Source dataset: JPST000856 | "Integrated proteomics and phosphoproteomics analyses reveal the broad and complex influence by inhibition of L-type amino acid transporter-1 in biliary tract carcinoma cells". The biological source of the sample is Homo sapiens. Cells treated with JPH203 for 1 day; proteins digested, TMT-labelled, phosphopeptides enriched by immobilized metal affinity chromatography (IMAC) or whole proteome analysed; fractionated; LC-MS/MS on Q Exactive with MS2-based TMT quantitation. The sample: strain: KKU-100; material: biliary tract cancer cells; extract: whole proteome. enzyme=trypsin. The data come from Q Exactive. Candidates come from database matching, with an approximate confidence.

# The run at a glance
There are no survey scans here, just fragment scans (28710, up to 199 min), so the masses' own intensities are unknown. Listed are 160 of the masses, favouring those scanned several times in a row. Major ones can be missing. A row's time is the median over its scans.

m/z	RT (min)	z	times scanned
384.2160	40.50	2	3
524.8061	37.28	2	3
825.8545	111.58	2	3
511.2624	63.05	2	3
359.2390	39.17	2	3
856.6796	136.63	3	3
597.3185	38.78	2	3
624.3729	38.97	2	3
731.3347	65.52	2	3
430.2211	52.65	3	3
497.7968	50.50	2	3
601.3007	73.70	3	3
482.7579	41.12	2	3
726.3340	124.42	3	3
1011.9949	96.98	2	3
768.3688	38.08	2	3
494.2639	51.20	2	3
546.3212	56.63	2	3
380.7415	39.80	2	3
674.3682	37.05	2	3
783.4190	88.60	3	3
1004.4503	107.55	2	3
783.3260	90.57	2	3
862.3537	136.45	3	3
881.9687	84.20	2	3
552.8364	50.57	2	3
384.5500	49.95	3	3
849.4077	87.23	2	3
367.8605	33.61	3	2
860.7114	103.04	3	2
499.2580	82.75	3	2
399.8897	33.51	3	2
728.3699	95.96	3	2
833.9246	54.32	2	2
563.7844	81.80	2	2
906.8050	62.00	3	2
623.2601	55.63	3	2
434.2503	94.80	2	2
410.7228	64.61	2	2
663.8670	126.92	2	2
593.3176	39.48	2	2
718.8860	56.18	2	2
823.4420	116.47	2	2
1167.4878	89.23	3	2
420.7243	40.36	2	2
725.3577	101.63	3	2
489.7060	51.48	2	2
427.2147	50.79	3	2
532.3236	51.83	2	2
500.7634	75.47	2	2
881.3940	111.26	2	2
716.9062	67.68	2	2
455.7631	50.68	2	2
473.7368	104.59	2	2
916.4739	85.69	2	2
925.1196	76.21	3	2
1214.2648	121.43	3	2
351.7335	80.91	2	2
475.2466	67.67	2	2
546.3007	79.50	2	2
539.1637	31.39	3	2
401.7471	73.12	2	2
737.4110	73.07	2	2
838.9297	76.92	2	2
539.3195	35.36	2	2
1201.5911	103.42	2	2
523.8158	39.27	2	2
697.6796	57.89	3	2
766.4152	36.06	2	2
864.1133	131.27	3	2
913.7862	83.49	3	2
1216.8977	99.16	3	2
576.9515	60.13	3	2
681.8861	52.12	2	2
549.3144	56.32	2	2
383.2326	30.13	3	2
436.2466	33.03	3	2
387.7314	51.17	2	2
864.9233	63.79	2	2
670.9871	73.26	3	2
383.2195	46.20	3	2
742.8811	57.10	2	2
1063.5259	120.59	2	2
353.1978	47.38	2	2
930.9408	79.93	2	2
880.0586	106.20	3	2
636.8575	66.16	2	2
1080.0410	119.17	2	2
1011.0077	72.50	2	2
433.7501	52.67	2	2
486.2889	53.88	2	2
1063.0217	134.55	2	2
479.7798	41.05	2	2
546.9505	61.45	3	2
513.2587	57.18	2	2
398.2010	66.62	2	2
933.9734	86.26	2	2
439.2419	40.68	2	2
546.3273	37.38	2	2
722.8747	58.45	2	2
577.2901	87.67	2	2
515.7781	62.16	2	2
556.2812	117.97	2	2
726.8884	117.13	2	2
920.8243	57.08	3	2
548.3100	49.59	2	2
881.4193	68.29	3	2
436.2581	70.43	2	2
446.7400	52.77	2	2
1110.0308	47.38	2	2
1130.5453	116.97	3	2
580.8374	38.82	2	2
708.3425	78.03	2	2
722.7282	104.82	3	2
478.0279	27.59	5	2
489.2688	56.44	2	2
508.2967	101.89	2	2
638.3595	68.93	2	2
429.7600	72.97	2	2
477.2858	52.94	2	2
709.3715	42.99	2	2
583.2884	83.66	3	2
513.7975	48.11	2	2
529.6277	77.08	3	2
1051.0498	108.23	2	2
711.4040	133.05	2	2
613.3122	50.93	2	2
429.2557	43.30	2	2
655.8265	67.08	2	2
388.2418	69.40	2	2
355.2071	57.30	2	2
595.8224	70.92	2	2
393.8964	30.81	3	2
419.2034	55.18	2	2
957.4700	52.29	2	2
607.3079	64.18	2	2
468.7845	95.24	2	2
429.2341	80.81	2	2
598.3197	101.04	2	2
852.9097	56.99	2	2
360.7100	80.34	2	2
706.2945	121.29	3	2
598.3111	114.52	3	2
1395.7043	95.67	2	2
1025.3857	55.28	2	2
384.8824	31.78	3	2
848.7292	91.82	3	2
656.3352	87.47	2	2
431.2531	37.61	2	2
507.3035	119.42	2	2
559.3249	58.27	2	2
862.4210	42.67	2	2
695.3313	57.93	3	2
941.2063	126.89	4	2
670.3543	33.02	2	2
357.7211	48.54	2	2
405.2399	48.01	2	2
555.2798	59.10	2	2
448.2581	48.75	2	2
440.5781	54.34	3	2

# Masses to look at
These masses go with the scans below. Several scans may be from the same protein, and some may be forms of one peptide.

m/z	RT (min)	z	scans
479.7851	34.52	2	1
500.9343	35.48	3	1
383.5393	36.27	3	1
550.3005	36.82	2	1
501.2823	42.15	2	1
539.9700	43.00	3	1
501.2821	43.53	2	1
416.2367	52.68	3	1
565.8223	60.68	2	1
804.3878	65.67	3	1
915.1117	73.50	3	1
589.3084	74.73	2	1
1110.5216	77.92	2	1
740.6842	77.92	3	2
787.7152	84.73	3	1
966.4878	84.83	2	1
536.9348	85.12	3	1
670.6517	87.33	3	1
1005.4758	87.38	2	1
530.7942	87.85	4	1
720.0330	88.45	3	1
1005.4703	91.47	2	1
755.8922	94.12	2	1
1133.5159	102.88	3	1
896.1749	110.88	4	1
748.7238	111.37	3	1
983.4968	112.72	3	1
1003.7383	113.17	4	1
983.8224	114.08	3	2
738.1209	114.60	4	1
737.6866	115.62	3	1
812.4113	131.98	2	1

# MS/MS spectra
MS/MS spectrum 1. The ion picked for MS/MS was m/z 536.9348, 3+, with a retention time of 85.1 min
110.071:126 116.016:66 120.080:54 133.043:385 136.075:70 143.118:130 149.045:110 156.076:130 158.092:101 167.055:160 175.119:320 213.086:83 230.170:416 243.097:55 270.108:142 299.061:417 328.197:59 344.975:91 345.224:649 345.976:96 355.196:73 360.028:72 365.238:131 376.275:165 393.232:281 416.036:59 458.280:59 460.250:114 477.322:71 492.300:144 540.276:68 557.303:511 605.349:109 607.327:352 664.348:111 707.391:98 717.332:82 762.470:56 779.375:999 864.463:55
Ions assigned: 175.119 y1, 345.224 y3, 460.250 y4, 557.303 y5, 717.332 y6, 393.232 b1, 492.300 b2, 607.327 b3, 664.348 b4, 779.375 b5, 158.092 y1-NH3, 328.197 y3-NH3, 540.276 y5-NH3, 365.238 a1, 213.086 internal PD, 270.108 internal PDG, 133.043 imm. C(cam), 136.075 imm. Y, 230.170 cleaved tag
Top candidate: (tmt)-YVDGDLC(cam)PDGIR [very strong, 99%]

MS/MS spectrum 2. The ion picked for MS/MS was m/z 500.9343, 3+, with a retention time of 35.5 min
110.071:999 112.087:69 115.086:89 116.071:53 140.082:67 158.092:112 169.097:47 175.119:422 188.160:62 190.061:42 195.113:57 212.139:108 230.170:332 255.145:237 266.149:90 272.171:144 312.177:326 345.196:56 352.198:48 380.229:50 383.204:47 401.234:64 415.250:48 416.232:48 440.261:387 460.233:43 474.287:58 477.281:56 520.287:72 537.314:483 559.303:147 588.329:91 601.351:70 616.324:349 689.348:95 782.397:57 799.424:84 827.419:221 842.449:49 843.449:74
Ions assigned: 175.119 y1, 272.171 y2, 440.261 y4, 537.314 y5, 401.234 b3, 559.303 b5, 616.324 b6, 827.419 b8, 158.092 y1-NH3, 255.145 y2-NH3, 520.287 y5-NH3, 588.329 a6, 799.424 a8, 169.097 internal PA, 195.113 internal PP, 266.149 internal PPA, 110.071 imm. H, 112.087 imm. R-NH3, 230.170 cleaved tag
Top candidate: (tmt)-GGGTGGPNHPPAPR [very strong, 99%]

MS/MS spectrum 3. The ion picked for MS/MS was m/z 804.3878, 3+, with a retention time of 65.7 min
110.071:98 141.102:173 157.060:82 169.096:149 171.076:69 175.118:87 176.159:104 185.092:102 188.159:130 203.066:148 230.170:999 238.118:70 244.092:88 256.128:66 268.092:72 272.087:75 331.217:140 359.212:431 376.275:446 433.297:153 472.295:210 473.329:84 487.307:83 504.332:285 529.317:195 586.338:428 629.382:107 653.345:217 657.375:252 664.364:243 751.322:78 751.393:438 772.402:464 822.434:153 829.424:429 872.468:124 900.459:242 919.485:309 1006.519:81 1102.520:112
Ions assigned: 376.275 y1, 504.332 y2, 664.364 y3, 751.393 y4, 822.434 y5, 919.485 y6, 1006.519 y7, 359.212 b1, 472.295 b2, 529.317 b3, 586.338 b4, 657.375 b5, 772.402 b6, 829.424 b7, 900.459 b8, 1102.520 b10, 487.307 y2-NH3, 331.217 a1, 629.382 a5, 872.468 a8, 141.102 internal PA-CO, 169.096 internal PA, 185.092 internal SP, 203.066 internal SD, 238.118 internal SPA-H2O, 244.092 internal GAD, 256.128 internal SPA, 230.170 cleaved tag
Top candidate: (tmt)-ELGGADGASDSTDSPASC(cam)QK(tmt) [very strong, 99%]

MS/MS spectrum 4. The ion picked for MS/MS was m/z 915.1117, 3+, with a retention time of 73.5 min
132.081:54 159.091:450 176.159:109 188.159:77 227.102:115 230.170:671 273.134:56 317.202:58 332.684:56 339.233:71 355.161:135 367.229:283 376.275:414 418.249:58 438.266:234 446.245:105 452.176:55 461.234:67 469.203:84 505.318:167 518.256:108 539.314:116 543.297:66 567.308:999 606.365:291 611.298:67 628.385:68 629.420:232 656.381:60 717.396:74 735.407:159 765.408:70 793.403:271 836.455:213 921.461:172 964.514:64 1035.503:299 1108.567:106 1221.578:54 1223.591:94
Ions assigned: 376.275 y1, 505.318 y2, 606.365 y3, 735.407 y4, 836.455 y5, 964.514 y6, 1108.567 y8, 1223.591 y9, 367.229 b1, 438.266 b2, 567.308 b3, 332.684 b4^2, 793.403 b5, 921.461 b6, 461.234 b6^2, 1035.503 b7, 518.256 b7^2, 1221.578 b8, 611.298 b8^2, 717.396 y4-H2O, 339.233 a1, 539.314 a3, 765.408 a5, 227.102 internal EP, 355.161 internal PEQ, 469.203 internal PEQN, 159.091 imm. W, 230.170 cleaved tag
Top candidate: (tmt)-HAEPEQNWEAVDGSQTETEK(tmt) [very strong, 99%]

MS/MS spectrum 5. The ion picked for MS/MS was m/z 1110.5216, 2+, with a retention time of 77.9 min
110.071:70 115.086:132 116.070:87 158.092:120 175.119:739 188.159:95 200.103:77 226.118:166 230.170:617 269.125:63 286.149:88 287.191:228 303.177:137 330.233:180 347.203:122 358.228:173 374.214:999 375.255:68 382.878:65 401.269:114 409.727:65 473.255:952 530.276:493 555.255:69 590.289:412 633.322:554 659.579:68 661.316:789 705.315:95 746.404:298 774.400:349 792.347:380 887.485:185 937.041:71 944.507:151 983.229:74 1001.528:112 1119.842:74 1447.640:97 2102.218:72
Ions assigned: 175.119 y1, 303.177 y2, 374.214 y3, 590.289 y5, 705.315 y6, 792.347 y7, 287.191 b1, 358.228 b2, 473.255 b3, 530.276 b4, 661.316 b5, 774.400 b6, 887.485 b7, 944.507 b8, 1001.528 b9, 158.092 y1-NH3, 286.149 y2-NH3, 330.233 a2, 633.322 a5, 746.404 a6, 200.103 internal AQ, 226.118 internal PQ, 230.170 cleaved tag
Top candidate: (tmt)-GADGMILGGPQSDSDTDAQR [very strong, 99%]

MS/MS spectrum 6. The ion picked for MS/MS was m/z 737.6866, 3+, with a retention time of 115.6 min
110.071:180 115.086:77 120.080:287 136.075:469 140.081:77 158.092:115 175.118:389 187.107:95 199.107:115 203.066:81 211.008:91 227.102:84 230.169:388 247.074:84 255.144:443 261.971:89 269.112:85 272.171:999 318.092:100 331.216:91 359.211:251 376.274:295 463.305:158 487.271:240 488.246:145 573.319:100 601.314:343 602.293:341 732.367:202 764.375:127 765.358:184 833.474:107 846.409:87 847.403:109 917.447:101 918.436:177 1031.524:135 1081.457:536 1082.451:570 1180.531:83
Ions assigned: 175.118 y1, 272.171 y2, 488.246 y4, 732.367 y6, 847.403 y7, 918.436 y8, 1031.524 y9, 359.211 b1, 487.271 b2, 601.314 b3, 764.375 b4, 1081.457 b7, 1180.531 b8, 158.092 y1-NH3, 255.144 y2-NH3, 331.216 a1, 573.319 a3, 199.107 internal EP-CO, 203.066 internal SD, 227.102 internal EP, 247.074 internal N(deam)M, 318.092 internal SDD, 136.075 imm. Y, 230.169 cleaved tag
Top candidate: (tmt)-EQNYSDDVLAN(deam)MISEPR [strong, 95%]

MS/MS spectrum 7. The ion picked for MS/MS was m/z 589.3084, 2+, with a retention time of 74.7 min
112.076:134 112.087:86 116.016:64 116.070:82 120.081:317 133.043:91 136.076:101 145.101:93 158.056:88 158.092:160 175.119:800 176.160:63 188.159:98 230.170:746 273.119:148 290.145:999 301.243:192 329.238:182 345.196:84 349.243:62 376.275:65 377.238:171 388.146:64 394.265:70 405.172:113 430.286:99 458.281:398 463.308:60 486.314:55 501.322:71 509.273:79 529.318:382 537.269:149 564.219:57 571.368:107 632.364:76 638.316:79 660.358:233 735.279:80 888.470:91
Ions assigned: 175.119 y1, 290.145 y2, 405.172 y3, 329.238 b1, 458.281 b2, 529.318 b3, 660.358 b4, 888.470 b6, 158.092 y1-NH3, 273.119 y2-NH3, 388.146 y3-NH3, 301.243 a1, 430.286 a2, 501.322 a3, 632.364 a4, 112.087 imm. R-NH3, 230.170 cleaved tag
Top candidate: (tmt)-VEAMLN(deam)DR [very strong, 99%]

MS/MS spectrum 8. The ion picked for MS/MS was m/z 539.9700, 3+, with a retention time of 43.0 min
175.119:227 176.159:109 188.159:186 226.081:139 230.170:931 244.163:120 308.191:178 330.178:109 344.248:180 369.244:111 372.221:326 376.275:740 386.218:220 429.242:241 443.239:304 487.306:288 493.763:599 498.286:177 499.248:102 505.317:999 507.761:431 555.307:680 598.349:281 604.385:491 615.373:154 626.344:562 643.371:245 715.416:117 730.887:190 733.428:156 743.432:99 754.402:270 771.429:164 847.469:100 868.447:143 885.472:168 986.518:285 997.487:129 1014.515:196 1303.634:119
Ions assigned: 376.275 y1, 505.317 y2, 604.385 y3, 733.428 y4, 847.469 y5, 643.371 b4, 771.429 b5, 386.218 b5^2, 885.472 b6, 443.239 b6^2, 1014.515 b7, 507.761 b7^2, 487.306 y2-H2O, 715.416 y4-H2O, 498.286 b2-NH3, 555.307 b3-NH3, 626.344 b4-NH3, 754.402 b5-NH3, 868.447 b6-NH3, 997.487 b7-NH3, 499.248 b7-NH3^2, 615.373 a4, 743.432 a5, 986.518 a7, 230.170 cleaved tag
Top candidate: (tmt)-REGAQNEVEK(tmt) [very strong, 99%]

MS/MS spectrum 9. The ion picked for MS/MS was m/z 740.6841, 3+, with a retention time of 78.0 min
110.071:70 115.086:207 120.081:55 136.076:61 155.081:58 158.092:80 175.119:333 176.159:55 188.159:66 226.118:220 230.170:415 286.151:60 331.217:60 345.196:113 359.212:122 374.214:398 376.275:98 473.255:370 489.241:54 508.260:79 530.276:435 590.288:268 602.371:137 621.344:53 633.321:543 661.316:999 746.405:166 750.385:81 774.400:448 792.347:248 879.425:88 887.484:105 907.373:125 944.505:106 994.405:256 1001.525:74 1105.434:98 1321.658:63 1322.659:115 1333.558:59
Same neutral mass as scan 5, in a different charge state and at about the same time. The peaks in common include that scan's b6, b7, b8, b9, y1, y3, y5 and y7.
Ions assigned: 175.119 y1, 374.214 y3, 489.241 y4, 590.288 y5, 792.347 y7, 907.373 y8, 994.405 y9, 1333.558 y13, 473.255 b3, 530.276 b4, 661.316 b5, 774.400 b6, 887.484 b7, 944.505 b8, 1001.525 b9, 158.092 y1-NH3, 286.151 y2-NH3, 1105.434 y10-NH3, 633.321 a5, 746.405 a6, 155.081 internal GP, 226.118 internal PQ, 230.170 cleaved tag
Top candidate: (tmt)-GADGMILGGPQSDSDTDAQR [very strong, 99%]

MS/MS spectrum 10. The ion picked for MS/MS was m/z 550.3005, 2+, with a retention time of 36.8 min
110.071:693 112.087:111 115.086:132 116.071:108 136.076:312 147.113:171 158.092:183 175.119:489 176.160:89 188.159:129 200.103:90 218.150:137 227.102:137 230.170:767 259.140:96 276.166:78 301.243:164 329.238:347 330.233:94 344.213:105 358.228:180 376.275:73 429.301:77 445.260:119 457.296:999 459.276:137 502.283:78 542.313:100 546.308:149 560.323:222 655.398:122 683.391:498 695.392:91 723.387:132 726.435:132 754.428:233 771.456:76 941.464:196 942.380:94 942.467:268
Ions assigned: 175.119 y1, 276.166 y2, 358.228 b1, 459.276 b2, 560.323 b3, 723.387 b4, 158.092 y1-NH3, 259.140 y2-NH3, 542.313 b3-H2O, 330.233 a1, 695.392 a4, 112.087 imm. R-NH3, 136.076 imm. Y, 230.170 cleaved tag
Top candidate: (tmt)-QTTYTTR [very strong, 99%]

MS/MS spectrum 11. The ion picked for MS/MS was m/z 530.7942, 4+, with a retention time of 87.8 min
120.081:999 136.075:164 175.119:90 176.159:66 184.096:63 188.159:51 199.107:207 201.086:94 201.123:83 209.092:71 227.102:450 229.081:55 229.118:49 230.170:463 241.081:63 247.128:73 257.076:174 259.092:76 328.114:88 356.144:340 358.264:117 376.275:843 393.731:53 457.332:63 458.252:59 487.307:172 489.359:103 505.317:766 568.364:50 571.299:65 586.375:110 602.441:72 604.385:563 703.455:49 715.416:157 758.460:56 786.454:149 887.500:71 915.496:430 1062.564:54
Ions assigned: 376.275 y1, 505.317 y2, 604.385 y3, 703.455 y4, 457.332 b2, 586.375 b3, 715.416 b4, 786.454 b5, 393.731 b5^2, 915.496 b6, 458.252 b6^2, 571.299 b8^2, 358.264 y1-H2O, 487.307 y2-H2O, 568.364 b3-H2O, 758.460 a5, 887.500 a6, 199.107 internal EP-CO, 201.086 internal EA, 201.123 internal VE-CO, 209.092 internal EP-H2O, 227.102 internal EP, 229.118 internal VE, 241.081 internal EE-H2O, 259.092 internal EE, 356.144 internal EPE, 120.081 imm. F, 230.170 cleaved tag
Top candidate: K(tmt)VEEAEPEEFVVEK(tmt) [moderate, 75%] / (tmt)-KVEEAEPEEFVVEK(tmt) [very weak, 25%]
The site of the modification is ambiguous.

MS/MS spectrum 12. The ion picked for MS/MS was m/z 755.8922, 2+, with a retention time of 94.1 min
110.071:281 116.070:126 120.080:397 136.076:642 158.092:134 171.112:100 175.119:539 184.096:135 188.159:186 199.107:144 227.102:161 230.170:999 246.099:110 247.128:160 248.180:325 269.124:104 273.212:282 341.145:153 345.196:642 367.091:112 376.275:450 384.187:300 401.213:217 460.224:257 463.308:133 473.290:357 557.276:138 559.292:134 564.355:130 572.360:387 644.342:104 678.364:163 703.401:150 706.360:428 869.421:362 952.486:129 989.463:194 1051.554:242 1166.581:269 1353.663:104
Ions assigned: 175.119 y1, 401.213 y3, 952.486 y7, 1051.554 y8, 1166.581 y9, 345.196 b1, 460.224 b2, 559.292 b3, 706.360 b4, 869.421 b5, 158.092 y1-NH3, 384.187 y3-NH3, 678.364 a4, 199.107 internal PE-CO, 227.102 internal PE, 120.080 imm. F, 136.076 imm. Y, 230.170 cleaved tag
Top candidate: (tmt)-N(deam)DVFYLQPER [very strong, 99%]

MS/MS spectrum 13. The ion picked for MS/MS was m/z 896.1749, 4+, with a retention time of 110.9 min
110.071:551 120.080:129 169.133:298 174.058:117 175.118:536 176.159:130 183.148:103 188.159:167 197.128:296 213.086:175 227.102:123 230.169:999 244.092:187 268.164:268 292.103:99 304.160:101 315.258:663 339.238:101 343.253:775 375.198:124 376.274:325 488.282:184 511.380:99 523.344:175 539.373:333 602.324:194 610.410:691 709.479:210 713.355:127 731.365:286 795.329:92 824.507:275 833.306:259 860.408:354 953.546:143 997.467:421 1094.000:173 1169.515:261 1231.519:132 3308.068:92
Ions assigned: 175.118 y1, 304.160 y2, 375.198 y3, 488.282 y4, 602.324 y5, 731.365 y6, 860.408 y7, 997.467 y8, 1169.515 y10, 343.253 b1, 539.373 b3, 610.410 b4, 709.479 b5, 824.507 b6, 953.546 b7, 1094.000 b18^2, 713.355 y6-H2O, 315.258 a1, 511.380 a3, 169.133 internal PV-CO, 197.128 internal PV, 244.092 internal EN, 268.164 internal PVA, 110.071 imm. H, 230.169 cleaved tag
Top candidate: (tmt)-LPVAVN(deam)EQTGN(deam)GERDEMDLLGDHEENLAER [strong, 95%]

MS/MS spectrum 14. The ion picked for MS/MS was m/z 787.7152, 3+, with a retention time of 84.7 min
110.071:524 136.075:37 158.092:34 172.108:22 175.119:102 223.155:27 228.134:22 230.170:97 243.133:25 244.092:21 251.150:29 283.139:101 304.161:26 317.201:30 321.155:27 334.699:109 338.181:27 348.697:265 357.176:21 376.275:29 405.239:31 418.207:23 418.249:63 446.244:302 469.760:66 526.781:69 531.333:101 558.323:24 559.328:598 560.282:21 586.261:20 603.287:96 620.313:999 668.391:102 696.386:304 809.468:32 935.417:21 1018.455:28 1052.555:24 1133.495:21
Ions assigned: 175.119 y1, 338.181 y2, 620.313 y5, 935.417 y8, 317.201 b1, 446.244 b2, 559.328 b3, 696.386 b4, 348.697 b4^2, 809.468 b5, 405.239 b5^2, 469.760 b6^2, 1052.555 b7, 526.781 b7^2, 158.092 y1-NH3, 321.155 y2-NH3, 603.287 y5-NH3, 1018.455 y9-CH4SO, 418.249 a2, 531.333 a3, 668.391 a4, 223.155 internal LH-CO, 228.134 internal NL, 243.133 internal EL, 244.092 internal EN, 251.150 internal LH, 283.139 internal PGQ, 357.176 internal IEN, 110.071 imm. H, 136.075 imm. Y, 230.170 cleaved tag
Top candidate: (tmt)-SELHIENLNM(ox)EADPGQYR [very strong, 99%]

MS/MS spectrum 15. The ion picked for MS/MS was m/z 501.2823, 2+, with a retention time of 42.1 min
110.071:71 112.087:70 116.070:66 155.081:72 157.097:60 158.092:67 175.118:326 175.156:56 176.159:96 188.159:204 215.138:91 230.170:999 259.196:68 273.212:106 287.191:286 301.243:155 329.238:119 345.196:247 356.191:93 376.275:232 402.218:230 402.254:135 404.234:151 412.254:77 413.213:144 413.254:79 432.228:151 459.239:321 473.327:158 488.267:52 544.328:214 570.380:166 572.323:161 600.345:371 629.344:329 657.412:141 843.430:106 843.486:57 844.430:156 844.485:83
Ions assigned: 175.118 y1, 600.345 y6, 287.191 b1, 402.218 b2, 459.239 b3, 572.323 b4, 629.344 b5, 158.092 y1-NH3, 356.191 y3-NH3, 413.213 y4-NH3, 259.196 a1, 544.328 a4, 112.087 imm. R-NH3, 230.170 cleaved tag
Top candidate: (tmt)-GDGIGPTR [very strong, 99%]

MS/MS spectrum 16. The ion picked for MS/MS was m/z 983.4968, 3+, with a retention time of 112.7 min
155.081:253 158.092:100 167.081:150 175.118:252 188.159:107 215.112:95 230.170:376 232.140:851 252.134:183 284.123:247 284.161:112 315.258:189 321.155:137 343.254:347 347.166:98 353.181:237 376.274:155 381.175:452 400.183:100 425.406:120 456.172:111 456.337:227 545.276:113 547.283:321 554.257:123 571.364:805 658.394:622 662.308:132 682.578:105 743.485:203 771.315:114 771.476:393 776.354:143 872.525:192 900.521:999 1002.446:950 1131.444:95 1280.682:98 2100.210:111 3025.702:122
Ions assigned: 175.118 y1, 232.140 y2, 347.166 y3, 547.283 y5, 662.308 y6, 776.354 y7, 1002.446 y9, 343.254 b1, 456.337 b2, 571.364 b3, 658.394 b4, 771.476 b5, 900.521 b6, 1280.682 b10, 158.092 y1-NH3, 215.112 y2-NH3, 315.258 a1, 743.485 a5, 872.525 a6, 155.081 internal PG, 252.134 internal PPG, 284.123 internal PGE, 381.175 internal EPPG, 400.183 internal PSTN, 456.172 internal PEND, 554.257 internal PGPSTN, 230.170 cleaved tag
Top candidate: (tmt)-LLDSLEPPGEPGPSTNIPENDTVDGR [very strong, 99%]

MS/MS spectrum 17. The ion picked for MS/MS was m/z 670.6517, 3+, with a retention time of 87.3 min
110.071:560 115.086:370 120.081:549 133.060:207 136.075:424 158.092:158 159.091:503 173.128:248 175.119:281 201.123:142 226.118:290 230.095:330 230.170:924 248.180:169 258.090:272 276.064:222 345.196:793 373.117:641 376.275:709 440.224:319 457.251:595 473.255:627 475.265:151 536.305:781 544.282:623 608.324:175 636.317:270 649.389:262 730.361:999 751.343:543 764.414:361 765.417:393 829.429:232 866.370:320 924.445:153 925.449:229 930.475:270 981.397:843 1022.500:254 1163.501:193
Ions assigned: 175.119 y1, 457.251 y4, 544.282 y5, 730.361 y6, 829.429 y7, 930.475 y8, 345.196 b1, 473.255 b2, 636.317 b3, 751.343 b4, 866.370 b5, 981.397 b6, 158.092 y1-NH3, 440.224 y4-NH3, 1163.501 b8-H2O, 608.324 a3, 173.128 internal VT-CO, 201.123 internal VT, 226.118 internal PQ, 136.075 imm. Y, 159.091 imm. W, 230.170 cleaved tag
Top candidate: (tmt)-N(deam)QYDN(deam)DVTVWSPQGR [very strong, 99%]

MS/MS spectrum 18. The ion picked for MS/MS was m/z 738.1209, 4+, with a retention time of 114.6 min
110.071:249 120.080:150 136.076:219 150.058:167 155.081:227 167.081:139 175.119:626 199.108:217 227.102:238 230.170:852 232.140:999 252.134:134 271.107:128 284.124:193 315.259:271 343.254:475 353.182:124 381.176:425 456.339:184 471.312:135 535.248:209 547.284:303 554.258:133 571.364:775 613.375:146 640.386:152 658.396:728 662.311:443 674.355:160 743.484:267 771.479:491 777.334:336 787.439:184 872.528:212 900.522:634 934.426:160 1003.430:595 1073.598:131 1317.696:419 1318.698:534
Compared with scan 16, this peptide measures about 0.99 Da heavier. Recurring here: scan 16's b3, b4, b5, b6, y1, y2, y5 and y6. Moved by the same mass: that scan's y7 to 777.334, y9 to 1003.430.
Ions assigned: 175.119 y1, 232.140 y2, 547.284 y5, 662.311 y6, 777.334 y7, 1003.430 y9, 343.254 b1, 456.339 b2, 571.364 b3, 658.396 b4, 771.479 b5, 900.522 b6, 640.386 b4-H2O, 315.259 a1, 743.484 a5, 872.528 a6, 155.081 internal PG, 199.108 internal EP-CO, 227.102 internal EP, 252.134 internal PPG, 284.124 internal PGE, 381.176 internal EPPG, 535.248 internal PPGEPG, 554.258 internal PGPSTN, 230.170 cleaved tag
Top candidate: (tmt)-LLDSLEPPGEPGPSTNIPEN(deam)DTVDGR [strong, 90%]

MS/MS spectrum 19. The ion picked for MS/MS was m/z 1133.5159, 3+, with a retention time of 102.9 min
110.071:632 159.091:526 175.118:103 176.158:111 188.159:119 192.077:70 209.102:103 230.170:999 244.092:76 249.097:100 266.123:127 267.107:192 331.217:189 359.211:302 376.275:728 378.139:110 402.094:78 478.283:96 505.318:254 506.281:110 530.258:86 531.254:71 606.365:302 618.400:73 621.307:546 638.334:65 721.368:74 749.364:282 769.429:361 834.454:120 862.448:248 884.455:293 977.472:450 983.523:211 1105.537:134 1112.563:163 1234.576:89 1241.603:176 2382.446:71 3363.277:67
Ions assigned: 376.275 y1, 505.318 y2, 606.365 y3, 769.429 y4, 884.455 y5, 983.523 y6, 1112.563 y7, 1241.603 y8, 359.211 b1, 506.281 b2, 621.307 b3, 749.364 b4, 862.448 b5, 977.472 b6, 1105.537 b7, 1234.576 b8, 331.217 a1, 478.283 a2, 721.368 a4, 834.454 a5, 209.102 internal AH, 244.092 internal DQ, 249.097 internal HE-H2O, 266.123 internal GAH, 267.107 internal HE, 110.071 imm. H, 159.091 imm. W, 230.170 cleaved tag
Top candidate: (tmt)-EFDQLDQENDDGWAGAHEEVDYTEK(tmt) [very strong, 99%]

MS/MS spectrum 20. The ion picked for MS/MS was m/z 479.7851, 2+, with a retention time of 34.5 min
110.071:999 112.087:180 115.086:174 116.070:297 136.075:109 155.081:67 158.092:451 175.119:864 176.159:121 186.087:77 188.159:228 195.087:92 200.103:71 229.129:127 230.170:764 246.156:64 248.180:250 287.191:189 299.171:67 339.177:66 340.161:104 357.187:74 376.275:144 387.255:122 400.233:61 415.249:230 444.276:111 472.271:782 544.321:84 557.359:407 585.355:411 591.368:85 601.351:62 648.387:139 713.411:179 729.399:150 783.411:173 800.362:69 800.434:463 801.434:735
Ions assigned: 175.119 y1, 246.156 y2, 544.321 y5, 287.191 b1, 415.249 b2, 472.271 b3, 585.355 b4, 713.411 b5, 158.092 y1-NH3, 229.129 y2-NH3, 357.187 y3-NH3, 387.255 a2, 444.276 a3, 557.359 a4, 299.171 internal QGI, 112.087 imm. R-NH3, 230.170 cleaved tag
Top candidate: (tmt)-GQGIQAR [very strong, 99%]

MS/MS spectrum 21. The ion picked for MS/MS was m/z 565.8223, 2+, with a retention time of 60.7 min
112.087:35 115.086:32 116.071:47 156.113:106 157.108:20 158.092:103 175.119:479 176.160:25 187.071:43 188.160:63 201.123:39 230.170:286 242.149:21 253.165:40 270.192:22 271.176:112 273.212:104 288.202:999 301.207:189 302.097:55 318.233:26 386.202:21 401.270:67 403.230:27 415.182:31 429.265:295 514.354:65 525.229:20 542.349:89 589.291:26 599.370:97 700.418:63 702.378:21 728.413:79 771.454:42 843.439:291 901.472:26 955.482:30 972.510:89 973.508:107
Ions assigned: 175.119 y1, 288.202 y2, 403.230 y3, 589.291 y5, 702.378 y6, 301.207 b1, 429.265 b2, 542.349 b3, 599.370 b4, 728.413 b5, 843.439 b6, 157.108 y1-H2O, 158.092 y1-NH3, 270.192 y2-H2O, 271.176 y2-NH3, 386.202 y3-NH3, 273.212 a1, 401.270 a2, 514.354 a3, 700.418 a5, 187.071 internal GE, 242.149 internal QL, 302.097 internal GED, 415.182 internal LGED, 112.087 imm. R-NH3, 230.170 cleaved tag
Top candidate: (tmt)-AQLGEDIR [very strong, 99%]

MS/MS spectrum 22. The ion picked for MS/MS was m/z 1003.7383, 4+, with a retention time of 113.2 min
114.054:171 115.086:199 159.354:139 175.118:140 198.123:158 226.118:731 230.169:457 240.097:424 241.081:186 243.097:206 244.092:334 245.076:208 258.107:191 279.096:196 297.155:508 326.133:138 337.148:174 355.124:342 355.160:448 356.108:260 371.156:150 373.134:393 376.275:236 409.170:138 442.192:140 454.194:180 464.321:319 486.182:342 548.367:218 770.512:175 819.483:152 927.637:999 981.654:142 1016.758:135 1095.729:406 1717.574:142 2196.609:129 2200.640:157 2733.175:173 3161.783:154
Ions assigned: 376.275 y1, 927.637 y4, 464.321 y4^2, 1095.729 y6, 548.367 y6^2, 819.483 y11^2, 114.054 b1, 243.097 b2, 371.156 b3, 486.182 b4, 981.654 y5-NH3, 297.155 internal PQA, 337.148 internal EPQ-H2O, 355.124 internal EQD-H2O, 355.160 internal EPQ, 373.134 internal EQD, 442.192 internal PQES, 230.169 cleaved tag
Top candidate: (ac)-AEQDVENDLLDYDEEEEPQAPQESTPAPPK(tmt)K(tmt) [strong, 90%]

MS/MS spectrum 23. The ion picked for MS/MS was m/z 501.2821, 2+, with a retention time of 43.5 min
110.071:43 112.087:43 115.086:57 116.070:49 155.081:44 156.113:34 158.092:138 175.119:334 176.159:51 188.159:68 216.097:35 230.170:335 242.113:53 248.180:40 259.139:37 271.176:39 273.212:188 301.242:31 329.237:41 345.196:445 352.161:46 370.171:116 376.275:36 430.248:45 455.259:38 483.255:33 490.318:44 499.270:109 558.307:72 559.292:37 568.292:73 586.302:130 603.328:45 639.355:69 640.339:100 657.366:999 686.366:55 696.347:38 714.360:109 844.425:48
Ions assigned: 175.119 y1, 657.366 y6, 345.196 b1, 499.270 b3, 586.302 b4, 714.360 b5, 158.092 y1-NH3, 271.176 y2-NH3, 639.355 y6-H2O, 640.339 y6-NH3, 568.292 b4-H2O, 696.347 b5-H2O, 558.307 a4, 686.366 a5, 155.081 internal PG, 216.097 internal SQ, 242.113 internal PGS, 370.171 internal PGSQ, 483.255 internal PGSQL, 112.087 imm. R-NH3, 230.170 cleaved tag
Top candidate: (tmt)-DPGSQLR [very strong, 98%]

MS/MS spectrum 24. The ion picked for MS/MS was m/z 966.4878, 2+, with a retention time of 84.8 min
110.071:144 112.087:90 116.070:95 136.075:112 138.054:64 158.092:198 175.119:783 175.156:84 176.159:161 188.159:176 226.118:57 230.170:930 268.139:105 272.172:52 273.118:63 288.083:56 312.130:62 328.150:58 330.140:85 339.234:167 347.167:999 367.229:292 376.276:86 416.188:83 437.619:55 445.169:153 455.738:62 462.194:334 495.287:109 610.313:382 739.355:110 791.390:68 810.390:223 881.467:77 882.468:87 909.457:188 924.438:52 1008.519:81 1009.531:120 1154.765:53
Ions assigned: 175.119 y1, 347.167 y3, 462.194 y4, 924.438 y8, 367.229 b1, 495.287 b2, 610.313 b3, 739.355 b4, 810.390 b5, 909.457 b6, 1008.519 b7, 158.092 y1-NH3, 273.118 y2-NH3, 330.140 y3-NH3, 445.169 y4-NH3, 339.234 a1, 881.467 a6, 288.083 internal N(deam)GD, 110.071 imm. H, 112.087 imm. R-NH3, 136.075 imm. Y, 230.170 cleaved tag, 882.468 a6+i
Top candidate: (tmt)-HQDEAVVLSYVN(deam)GDR [strong, 90%]

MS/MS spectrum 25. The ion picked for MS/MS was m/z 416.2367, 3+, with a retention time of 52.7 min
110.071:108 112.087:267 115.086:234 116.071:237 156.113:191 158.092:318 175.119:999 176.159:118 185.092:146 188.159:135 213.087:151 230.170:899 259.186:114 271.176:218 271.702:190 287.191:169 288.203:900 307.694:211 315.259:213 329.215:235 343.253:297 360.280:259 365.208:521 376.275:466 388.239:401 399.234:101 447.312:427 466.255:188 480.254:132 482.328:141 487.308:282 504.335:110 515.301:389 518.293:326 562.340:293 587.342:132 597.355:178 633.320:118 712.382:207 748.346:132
Ions assigned: 175.119 y1, 288.203 y2, 518.293 y4, 633.320 y5, 748.346 y6, 343.253 b1, 307.694 b3^2, 365.208 b4^2, 480.254 b6^2, 158.092 y1-NH3, 271.176 y2-NH3, 399.234 y3-H2O, 482.328 b2-NH3, 597.355 b3-NH3, 712.382 b4-NH3, 315.259 a1, 112.087 imm. R-NH3, 230.170 cleaved tag
Top candidate: (tmt)-LRDDTELR [very strong, 99%]

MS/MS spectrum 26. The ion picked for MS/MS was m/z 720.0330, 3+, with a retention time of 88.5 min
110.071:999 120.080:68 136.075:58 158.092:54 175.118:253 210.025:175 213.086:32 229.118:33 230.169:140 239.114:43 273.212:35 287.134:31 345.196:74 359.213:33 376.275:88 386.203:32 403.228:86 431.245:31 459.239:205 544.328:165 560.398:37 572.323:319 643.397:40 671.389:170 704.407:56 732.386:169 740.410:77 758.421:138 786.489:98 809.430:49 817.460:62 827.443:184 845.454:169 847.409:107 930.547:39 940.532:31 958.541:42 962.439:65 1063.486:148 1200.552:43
Ions assigned: 175.118 y1, 403.228 y3, 732.386 y6, 847.409 y7, 962.439 y8, 1063.486 y9, 1200.552 y10, 345.196 b1, 459.239 b2, 572.323 b3, 671.389 b4, 758.421 b5, 845.454 b6, 958.541 b7, 158.092 y1-NH3, 287.134 y2-NH3, 386.203 y3-NH3, 740.410 b5-H2O, 827.443 b6-H2O, 940.532 b7-H2O, 431.245 a2, 544.328 a3, 643.397 a4, 817.460 a6, 930.547 a7, 229.118 internal EV, 239.114 internal HT, 110.071 imm. H, 230.169 cleaved tag
Top candidate: (tmt)-DNLVSSIHTDDSLEVER [very strong, 99%]

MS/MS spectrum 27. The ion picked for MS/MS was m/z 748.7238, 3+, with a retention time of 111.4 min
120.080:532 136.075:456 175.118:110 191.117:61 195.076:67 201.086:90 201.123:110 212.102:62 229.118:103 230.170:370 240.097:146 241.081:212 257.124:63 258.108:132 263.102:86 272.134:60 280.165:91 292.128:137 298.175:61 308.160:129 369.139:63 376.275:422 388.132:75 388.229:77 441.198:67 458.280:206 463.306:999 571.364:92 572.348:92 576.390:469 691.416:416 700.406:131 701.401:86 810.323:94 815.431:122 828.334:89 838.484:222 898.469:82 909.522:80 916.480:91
Ions assigned: 175.118 y1, 388.229 y3, 572.348 y5, 458.280 b2, 571.364 b3, 700.406 b4, 815.431 b5, 916.480 b6, 272.134 y2-NH3, 898.469 b6-H2O, 230.170 cleaved tag
Top candidate: (tmt)-IDLEN(deam)TLEQEQEALVNR [very strong, 99%]

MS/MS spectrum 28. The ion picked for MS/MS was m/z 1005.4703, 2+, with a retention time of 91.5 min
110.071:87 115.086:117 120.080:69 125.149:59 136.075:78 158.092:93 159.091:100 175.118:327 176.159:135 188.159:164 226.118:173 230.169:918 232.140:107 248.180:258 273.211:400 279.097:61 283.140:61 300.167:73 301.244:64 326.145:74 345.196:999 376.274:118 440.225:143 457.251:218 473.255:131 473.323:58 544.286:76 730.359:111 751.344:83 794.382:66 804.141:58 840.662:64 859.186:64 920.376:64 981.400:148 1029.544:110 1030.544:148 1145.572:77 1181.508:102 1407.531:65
Same neutral mass as scan 17, in a different charge state, but 4 min later. Recurring here: scan 17's b1, b2, b4, b6, y1, y4, y5 and y6.
Ions assigned: 175.118 y1, 232.140 y2, 457.251 y4, 544.286 y5, 730.359 y6, 1029.544 y9, 345.196 b1, 473.255 b2, 751.344 b4, 981.400 b6, 1181.508 b8, 158.092 y1-NH3, 440.225 y4-NH3, 226.118 internal PQ, 279.097 internal YD, 283.140 internal PQG, 136.075 imm. Y, 159.091 imm. W, 230.169 cleaved tag
Top candidate: (tmt)-N(deam)QYDN(deam)DVTVWSPQGR [very strong, 99%]

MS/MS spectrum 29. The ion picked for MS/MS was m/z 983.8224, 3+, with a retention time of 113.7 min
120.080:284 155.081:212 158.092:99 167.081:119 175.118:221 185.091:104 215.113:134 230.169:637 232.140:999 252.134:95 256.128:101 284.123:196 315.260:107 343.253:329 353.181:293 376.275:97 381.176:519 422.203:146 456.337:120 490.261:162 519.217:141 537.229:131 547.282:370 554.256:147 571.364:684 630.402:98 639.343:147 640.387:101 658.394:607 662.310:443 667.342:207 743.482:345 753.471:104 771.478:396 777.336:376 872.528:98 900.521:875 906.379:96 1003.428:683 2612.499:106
Same neutral mass as scan 18, at another charge. Shared peaks include scan 18's b5, b6, y1, y2, y5, y6, y7 and y9.
Ions assigned: 175.118 y1, 232.140 y2, 547.282 y5, 662.310 y6, 777.336 y7, 906.379 y8, 1003.428 y9, 343.253 b1, 456.337 b2, 571.364 b3, 658.394 b4, 771.478 b5, 900.521 b6, 158.092 y1-NH3, 215.113 y2-NH3, 640.387 b4-H2O, 753.471 b5-H2O, 315.260 a1, 630.402 a4, 743.482 a5, 872.528 a6, 155.081 internal PG, 167.081 internal PS-H2O, 185.091 internal PS, 252.134 internal PPG, 284.123 internal PGE, 381.176 internal EPPG, 554.256 internal PGPSTN, 230.169 cleaved tag
Top candidate: (tmt)-LLDSLEPPGEPGPSTNIPEN(deam)DTVDGR [very strong, 99%]

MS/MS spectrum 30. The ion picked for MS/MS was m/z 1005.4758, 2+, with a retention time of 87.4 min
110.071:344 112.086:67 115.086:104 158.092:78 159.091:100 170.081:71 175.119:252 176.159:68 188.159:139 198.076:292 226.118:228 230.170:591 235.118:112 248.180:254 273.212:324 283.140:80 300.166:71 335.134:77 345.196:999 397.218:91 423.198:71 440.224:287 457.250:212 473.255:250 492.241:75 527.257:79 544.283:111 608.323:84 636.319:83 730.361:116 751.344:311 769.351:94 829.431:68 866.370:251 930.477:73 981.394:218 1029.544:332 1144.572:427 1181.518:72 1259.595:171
The same neutral mass as scan 17, in a different charge state and at about the same time. Recurring here: that scan's b5, b6, y1, y4, y5, y6, y7 and y8.
Ions assigned: 175.119 y1, 457.250 y4, 544.283 y5, 730.361 y6, 829.431 y7, 930.477 y8, 1029.544 y9, 1144.572 y10, 1259.595 y11, 769.351 y13^2, 345.196 b1, 473.255 b2, 636.319 b3, 751.344 b4, 866.370 b5, 981.394 b6, 1181.518 b8, 158.092 y1-NH3, 440.224 y4-NH3, 527.257 y5-NH3, 608.323 a3, 226.118 internal PQ, 283.140 internal PQG, 112.086 imm. R-NH3, 159.091 imm. W, 230.170 cleaved tag
Top candidate: (tmt)-N(deam)QYDN(deam)DVTVWSPQGR [very strong, 99%]

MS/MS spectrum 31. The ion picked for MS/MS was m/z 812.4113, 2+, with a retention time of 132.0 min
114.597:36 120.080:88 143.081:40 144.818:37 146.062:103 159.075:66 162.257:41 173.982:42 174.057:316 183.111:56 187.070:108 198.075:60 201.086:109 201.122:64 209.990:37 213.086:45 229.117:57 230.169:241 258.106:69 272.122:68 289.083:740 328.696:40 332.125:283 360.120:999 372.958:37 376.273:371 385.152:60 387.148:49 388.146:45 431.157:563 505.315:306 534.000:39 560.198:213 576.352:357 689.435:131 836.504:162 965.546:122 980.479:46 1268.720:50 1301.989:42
Ions assigned: 376.273 y1, 505.315 y2, 576.352 y3, 689.435 y4, 836.504 y5, 965.546 y6, 174.057 b1, 289.083 b2, 360.120 b3, 431.157 b4, 560.198 b5, 146.062 a1, 332.125 a3, 143.081 internal AA, 159.075 internal DA-CO, 187.070 internal DA, 201.086 internal AE, 201.122 internal EV-CO, 229.117 internal EV, 258.106 internal DAA, 272.122 internal AAE, 387.148 internal DAAE, 120.080 imm. F, 230.169 cleaved tag
Top candidate: (ac)-MDAAEVEFLAEK(tmt) [very strong, 99%]

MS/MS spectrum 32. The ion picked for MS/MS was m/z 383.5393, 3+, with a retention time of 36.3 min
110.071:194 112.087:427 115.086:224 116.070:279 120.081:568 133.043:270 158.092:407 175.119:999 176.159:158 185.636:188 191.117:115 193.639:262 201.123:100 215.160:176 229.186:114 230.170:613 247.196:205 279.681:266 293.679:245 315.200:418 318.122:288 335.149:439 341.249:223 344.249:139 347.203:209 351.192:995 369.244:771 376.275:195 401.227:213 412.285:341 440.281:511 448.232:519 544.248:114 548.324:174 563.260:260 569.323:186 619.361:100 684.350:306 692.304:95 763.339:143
Ions assigned: 175.119 y1, 335.149 y2, 448.232 y3, 563.260 y4, 692.304 y5, 763.339 y6, 193.639 b1^2, 293.679 b3^2, 351.192 b4^2, 158.092 y1-NH3, 318.122 y2-NH3, 440.281 b2-NH3, 569.323 b3-NH3, 684.350 b4-NH3, 112.087 imm. R-NH3, 133.043 imm. C(cam), 230.170 cleaved tag
Top candidate: (tmt)-RAEDLC(cam)R [very strong, 99%]

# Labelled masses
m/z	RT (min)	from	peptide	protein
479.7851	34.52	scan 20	(tmt)-GQGIQAR	ZMYM4
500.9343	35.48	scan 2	(tmt)-GGGTGGPNHPPAPR	PRRC2A
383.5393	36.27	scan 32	(tmt)-RAEDLC(cam)R	LUZP1
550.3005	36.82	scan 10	(tmt)-QTTYTTR	IGF2R
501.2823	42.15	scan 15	(tmt)-GDGIGPTR	PRRC2A
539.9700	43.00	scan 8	(tmt)-REGAQNEVEK(tmt)	AFG2A
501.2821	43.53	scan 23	(tmt)-DPGSQLR	IGF2R
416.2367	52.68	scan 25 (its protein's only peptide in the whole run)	(tmt)-LRDDTELR	FAH (rests on one peptide)
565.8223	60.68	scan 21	(tmt)-AQLGEDIR	TFG
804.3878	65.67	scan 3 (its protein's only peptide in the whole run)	(tmt)-ELGGADGASDSTDSPASC(cam)QK(tmt)	TNS4 (rests on one peptide)
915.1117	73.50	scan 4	(tmt)-HAEPEQNWEAVDGSQTETEK(tmt)	IGF2R
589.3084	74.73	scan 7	(tmt)-VEAMLN(deam)DR	APP (or a close relative)
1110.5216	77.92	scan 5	(tmt)-GADGMILGGPQSDSDTDAQR	AFG2A
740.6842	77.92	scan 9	(tmt)-GADGMILGGPQSDSDTDAQR	AFG2A
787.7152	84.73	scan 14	(tmt)-SELHIENLNM(ox)EADPGQYR	BSG
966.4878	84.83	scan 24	(tmt)-HQDEAVVLSYVN(deam)GDR	IGF2R
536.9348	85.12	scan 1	(tmt)-YVDGDLC(cam)PDGIR	IGF2R
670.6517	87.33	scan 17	(tmt)-N(deam)QYDN(deam)DVTVWSPQGR	PSMA1
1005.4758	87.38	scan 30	(tmt)-N(deam)QYDN(deam)DVTVWSPQGR	PSMA1
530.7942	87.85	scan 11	K(tmt)VEEAEPEEFVVEK(tmt) (site uncertain)	CBX3
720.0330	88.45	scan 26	(tmt)-DNLVSSIHTDDSLEVER	ZMYM4
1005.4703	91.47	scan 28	(tmt)-N(deam)QYDN(deam)DVTVWSPQGR	PSMA1
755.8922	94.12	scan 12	(tmt)-N(deam)DVFYLQPER	ZMYM4 (or a close relative)
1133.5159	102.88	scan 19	(tmt)-EFDQLDQENDDGWAGAHEEVDYTEK(tmt)	PRRC2A
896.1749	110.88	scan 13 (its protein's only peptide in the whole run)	(tmt)-LPVAVN(deam)EQTGN(deam)GERDEMDLLGDHEENLAER	PATL1 (rests on one peptide)
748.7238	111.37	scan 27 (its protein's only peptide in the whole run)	(tmt)-IDLEN(deam)TLEQEQEALVNR	CCDC6 (rests on one peptide)
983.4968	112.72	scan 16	(tmt)-LLDSLEPPGEPGPSTNIPENDTVDGR	TFG
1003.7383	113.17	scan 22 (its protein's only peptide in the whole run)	(ac)-AEQDVENDLLDYDEEEEPQAPQESTPAPPK(tmt)K(tmt)	DDX39A (rests on one peptide)
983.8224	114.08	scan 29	(tmt)-LLDSLEPPGEPGPSTNIPEN(deam)DTVDGR	TFG
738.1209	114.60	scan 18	(tmt)-LLDSLEPPGEPGPSTNIPEN(deam)DTVDGR	TFG
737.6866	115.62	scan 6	(tmt)-EQNYSDDVLAN(deam)MISEPR	APP
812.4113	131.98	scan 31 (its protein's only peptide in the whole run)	(ac)-MDAAEVEFLAEK(tmt)	GINS2 (rests on one peptide)

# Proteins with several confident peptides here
- Scans 1, 4, 10, 23 and 24: 5 peptides of Cation-independent mannose-6-phosphate receptor (IGF2R, P11717). These scans cover residues 220-226, 492-511, 882-888, 1455-1466 and 1878-1892 of its 2491 residues.
- Scans 2, 15 and 19: 3 peptides of Protein PRRC2A (PRRC2A, P48634). These scans cover residues 314-338, 620-627 and 1067-1080 of its 2157 residues.
- Scans 5, 8 and 9: 2 peptides of ATPase family gene 2 protein homolog A (AFG2A, Q8NB90). These scans cover residues 197-216 and 462-471 of its 893 residues.
- Scans 6 and 7: 2 peptides of Amyloid-beta precursor protein (APP, P05067). These scans cover residues 461-468 and 569-585 of its 770 residues. 1 of the peptides could also come from a close relative.
- Scans 12, 20 and 26: 3 peptides of Zinc finger MYM-type protein 4 (ZMYM4, Q5VZL5). These scans cover residues 99-115, 1153-1159 and 1488-1497 of its 1548 residues. 1 of the peptides could also come from a close relative.
- Scans 16, 18, 21 and 29: 2 peptides of Protein TFG (TFG, Q92734). These scans cover residues 15-22 and 119-144 of its 400 residues.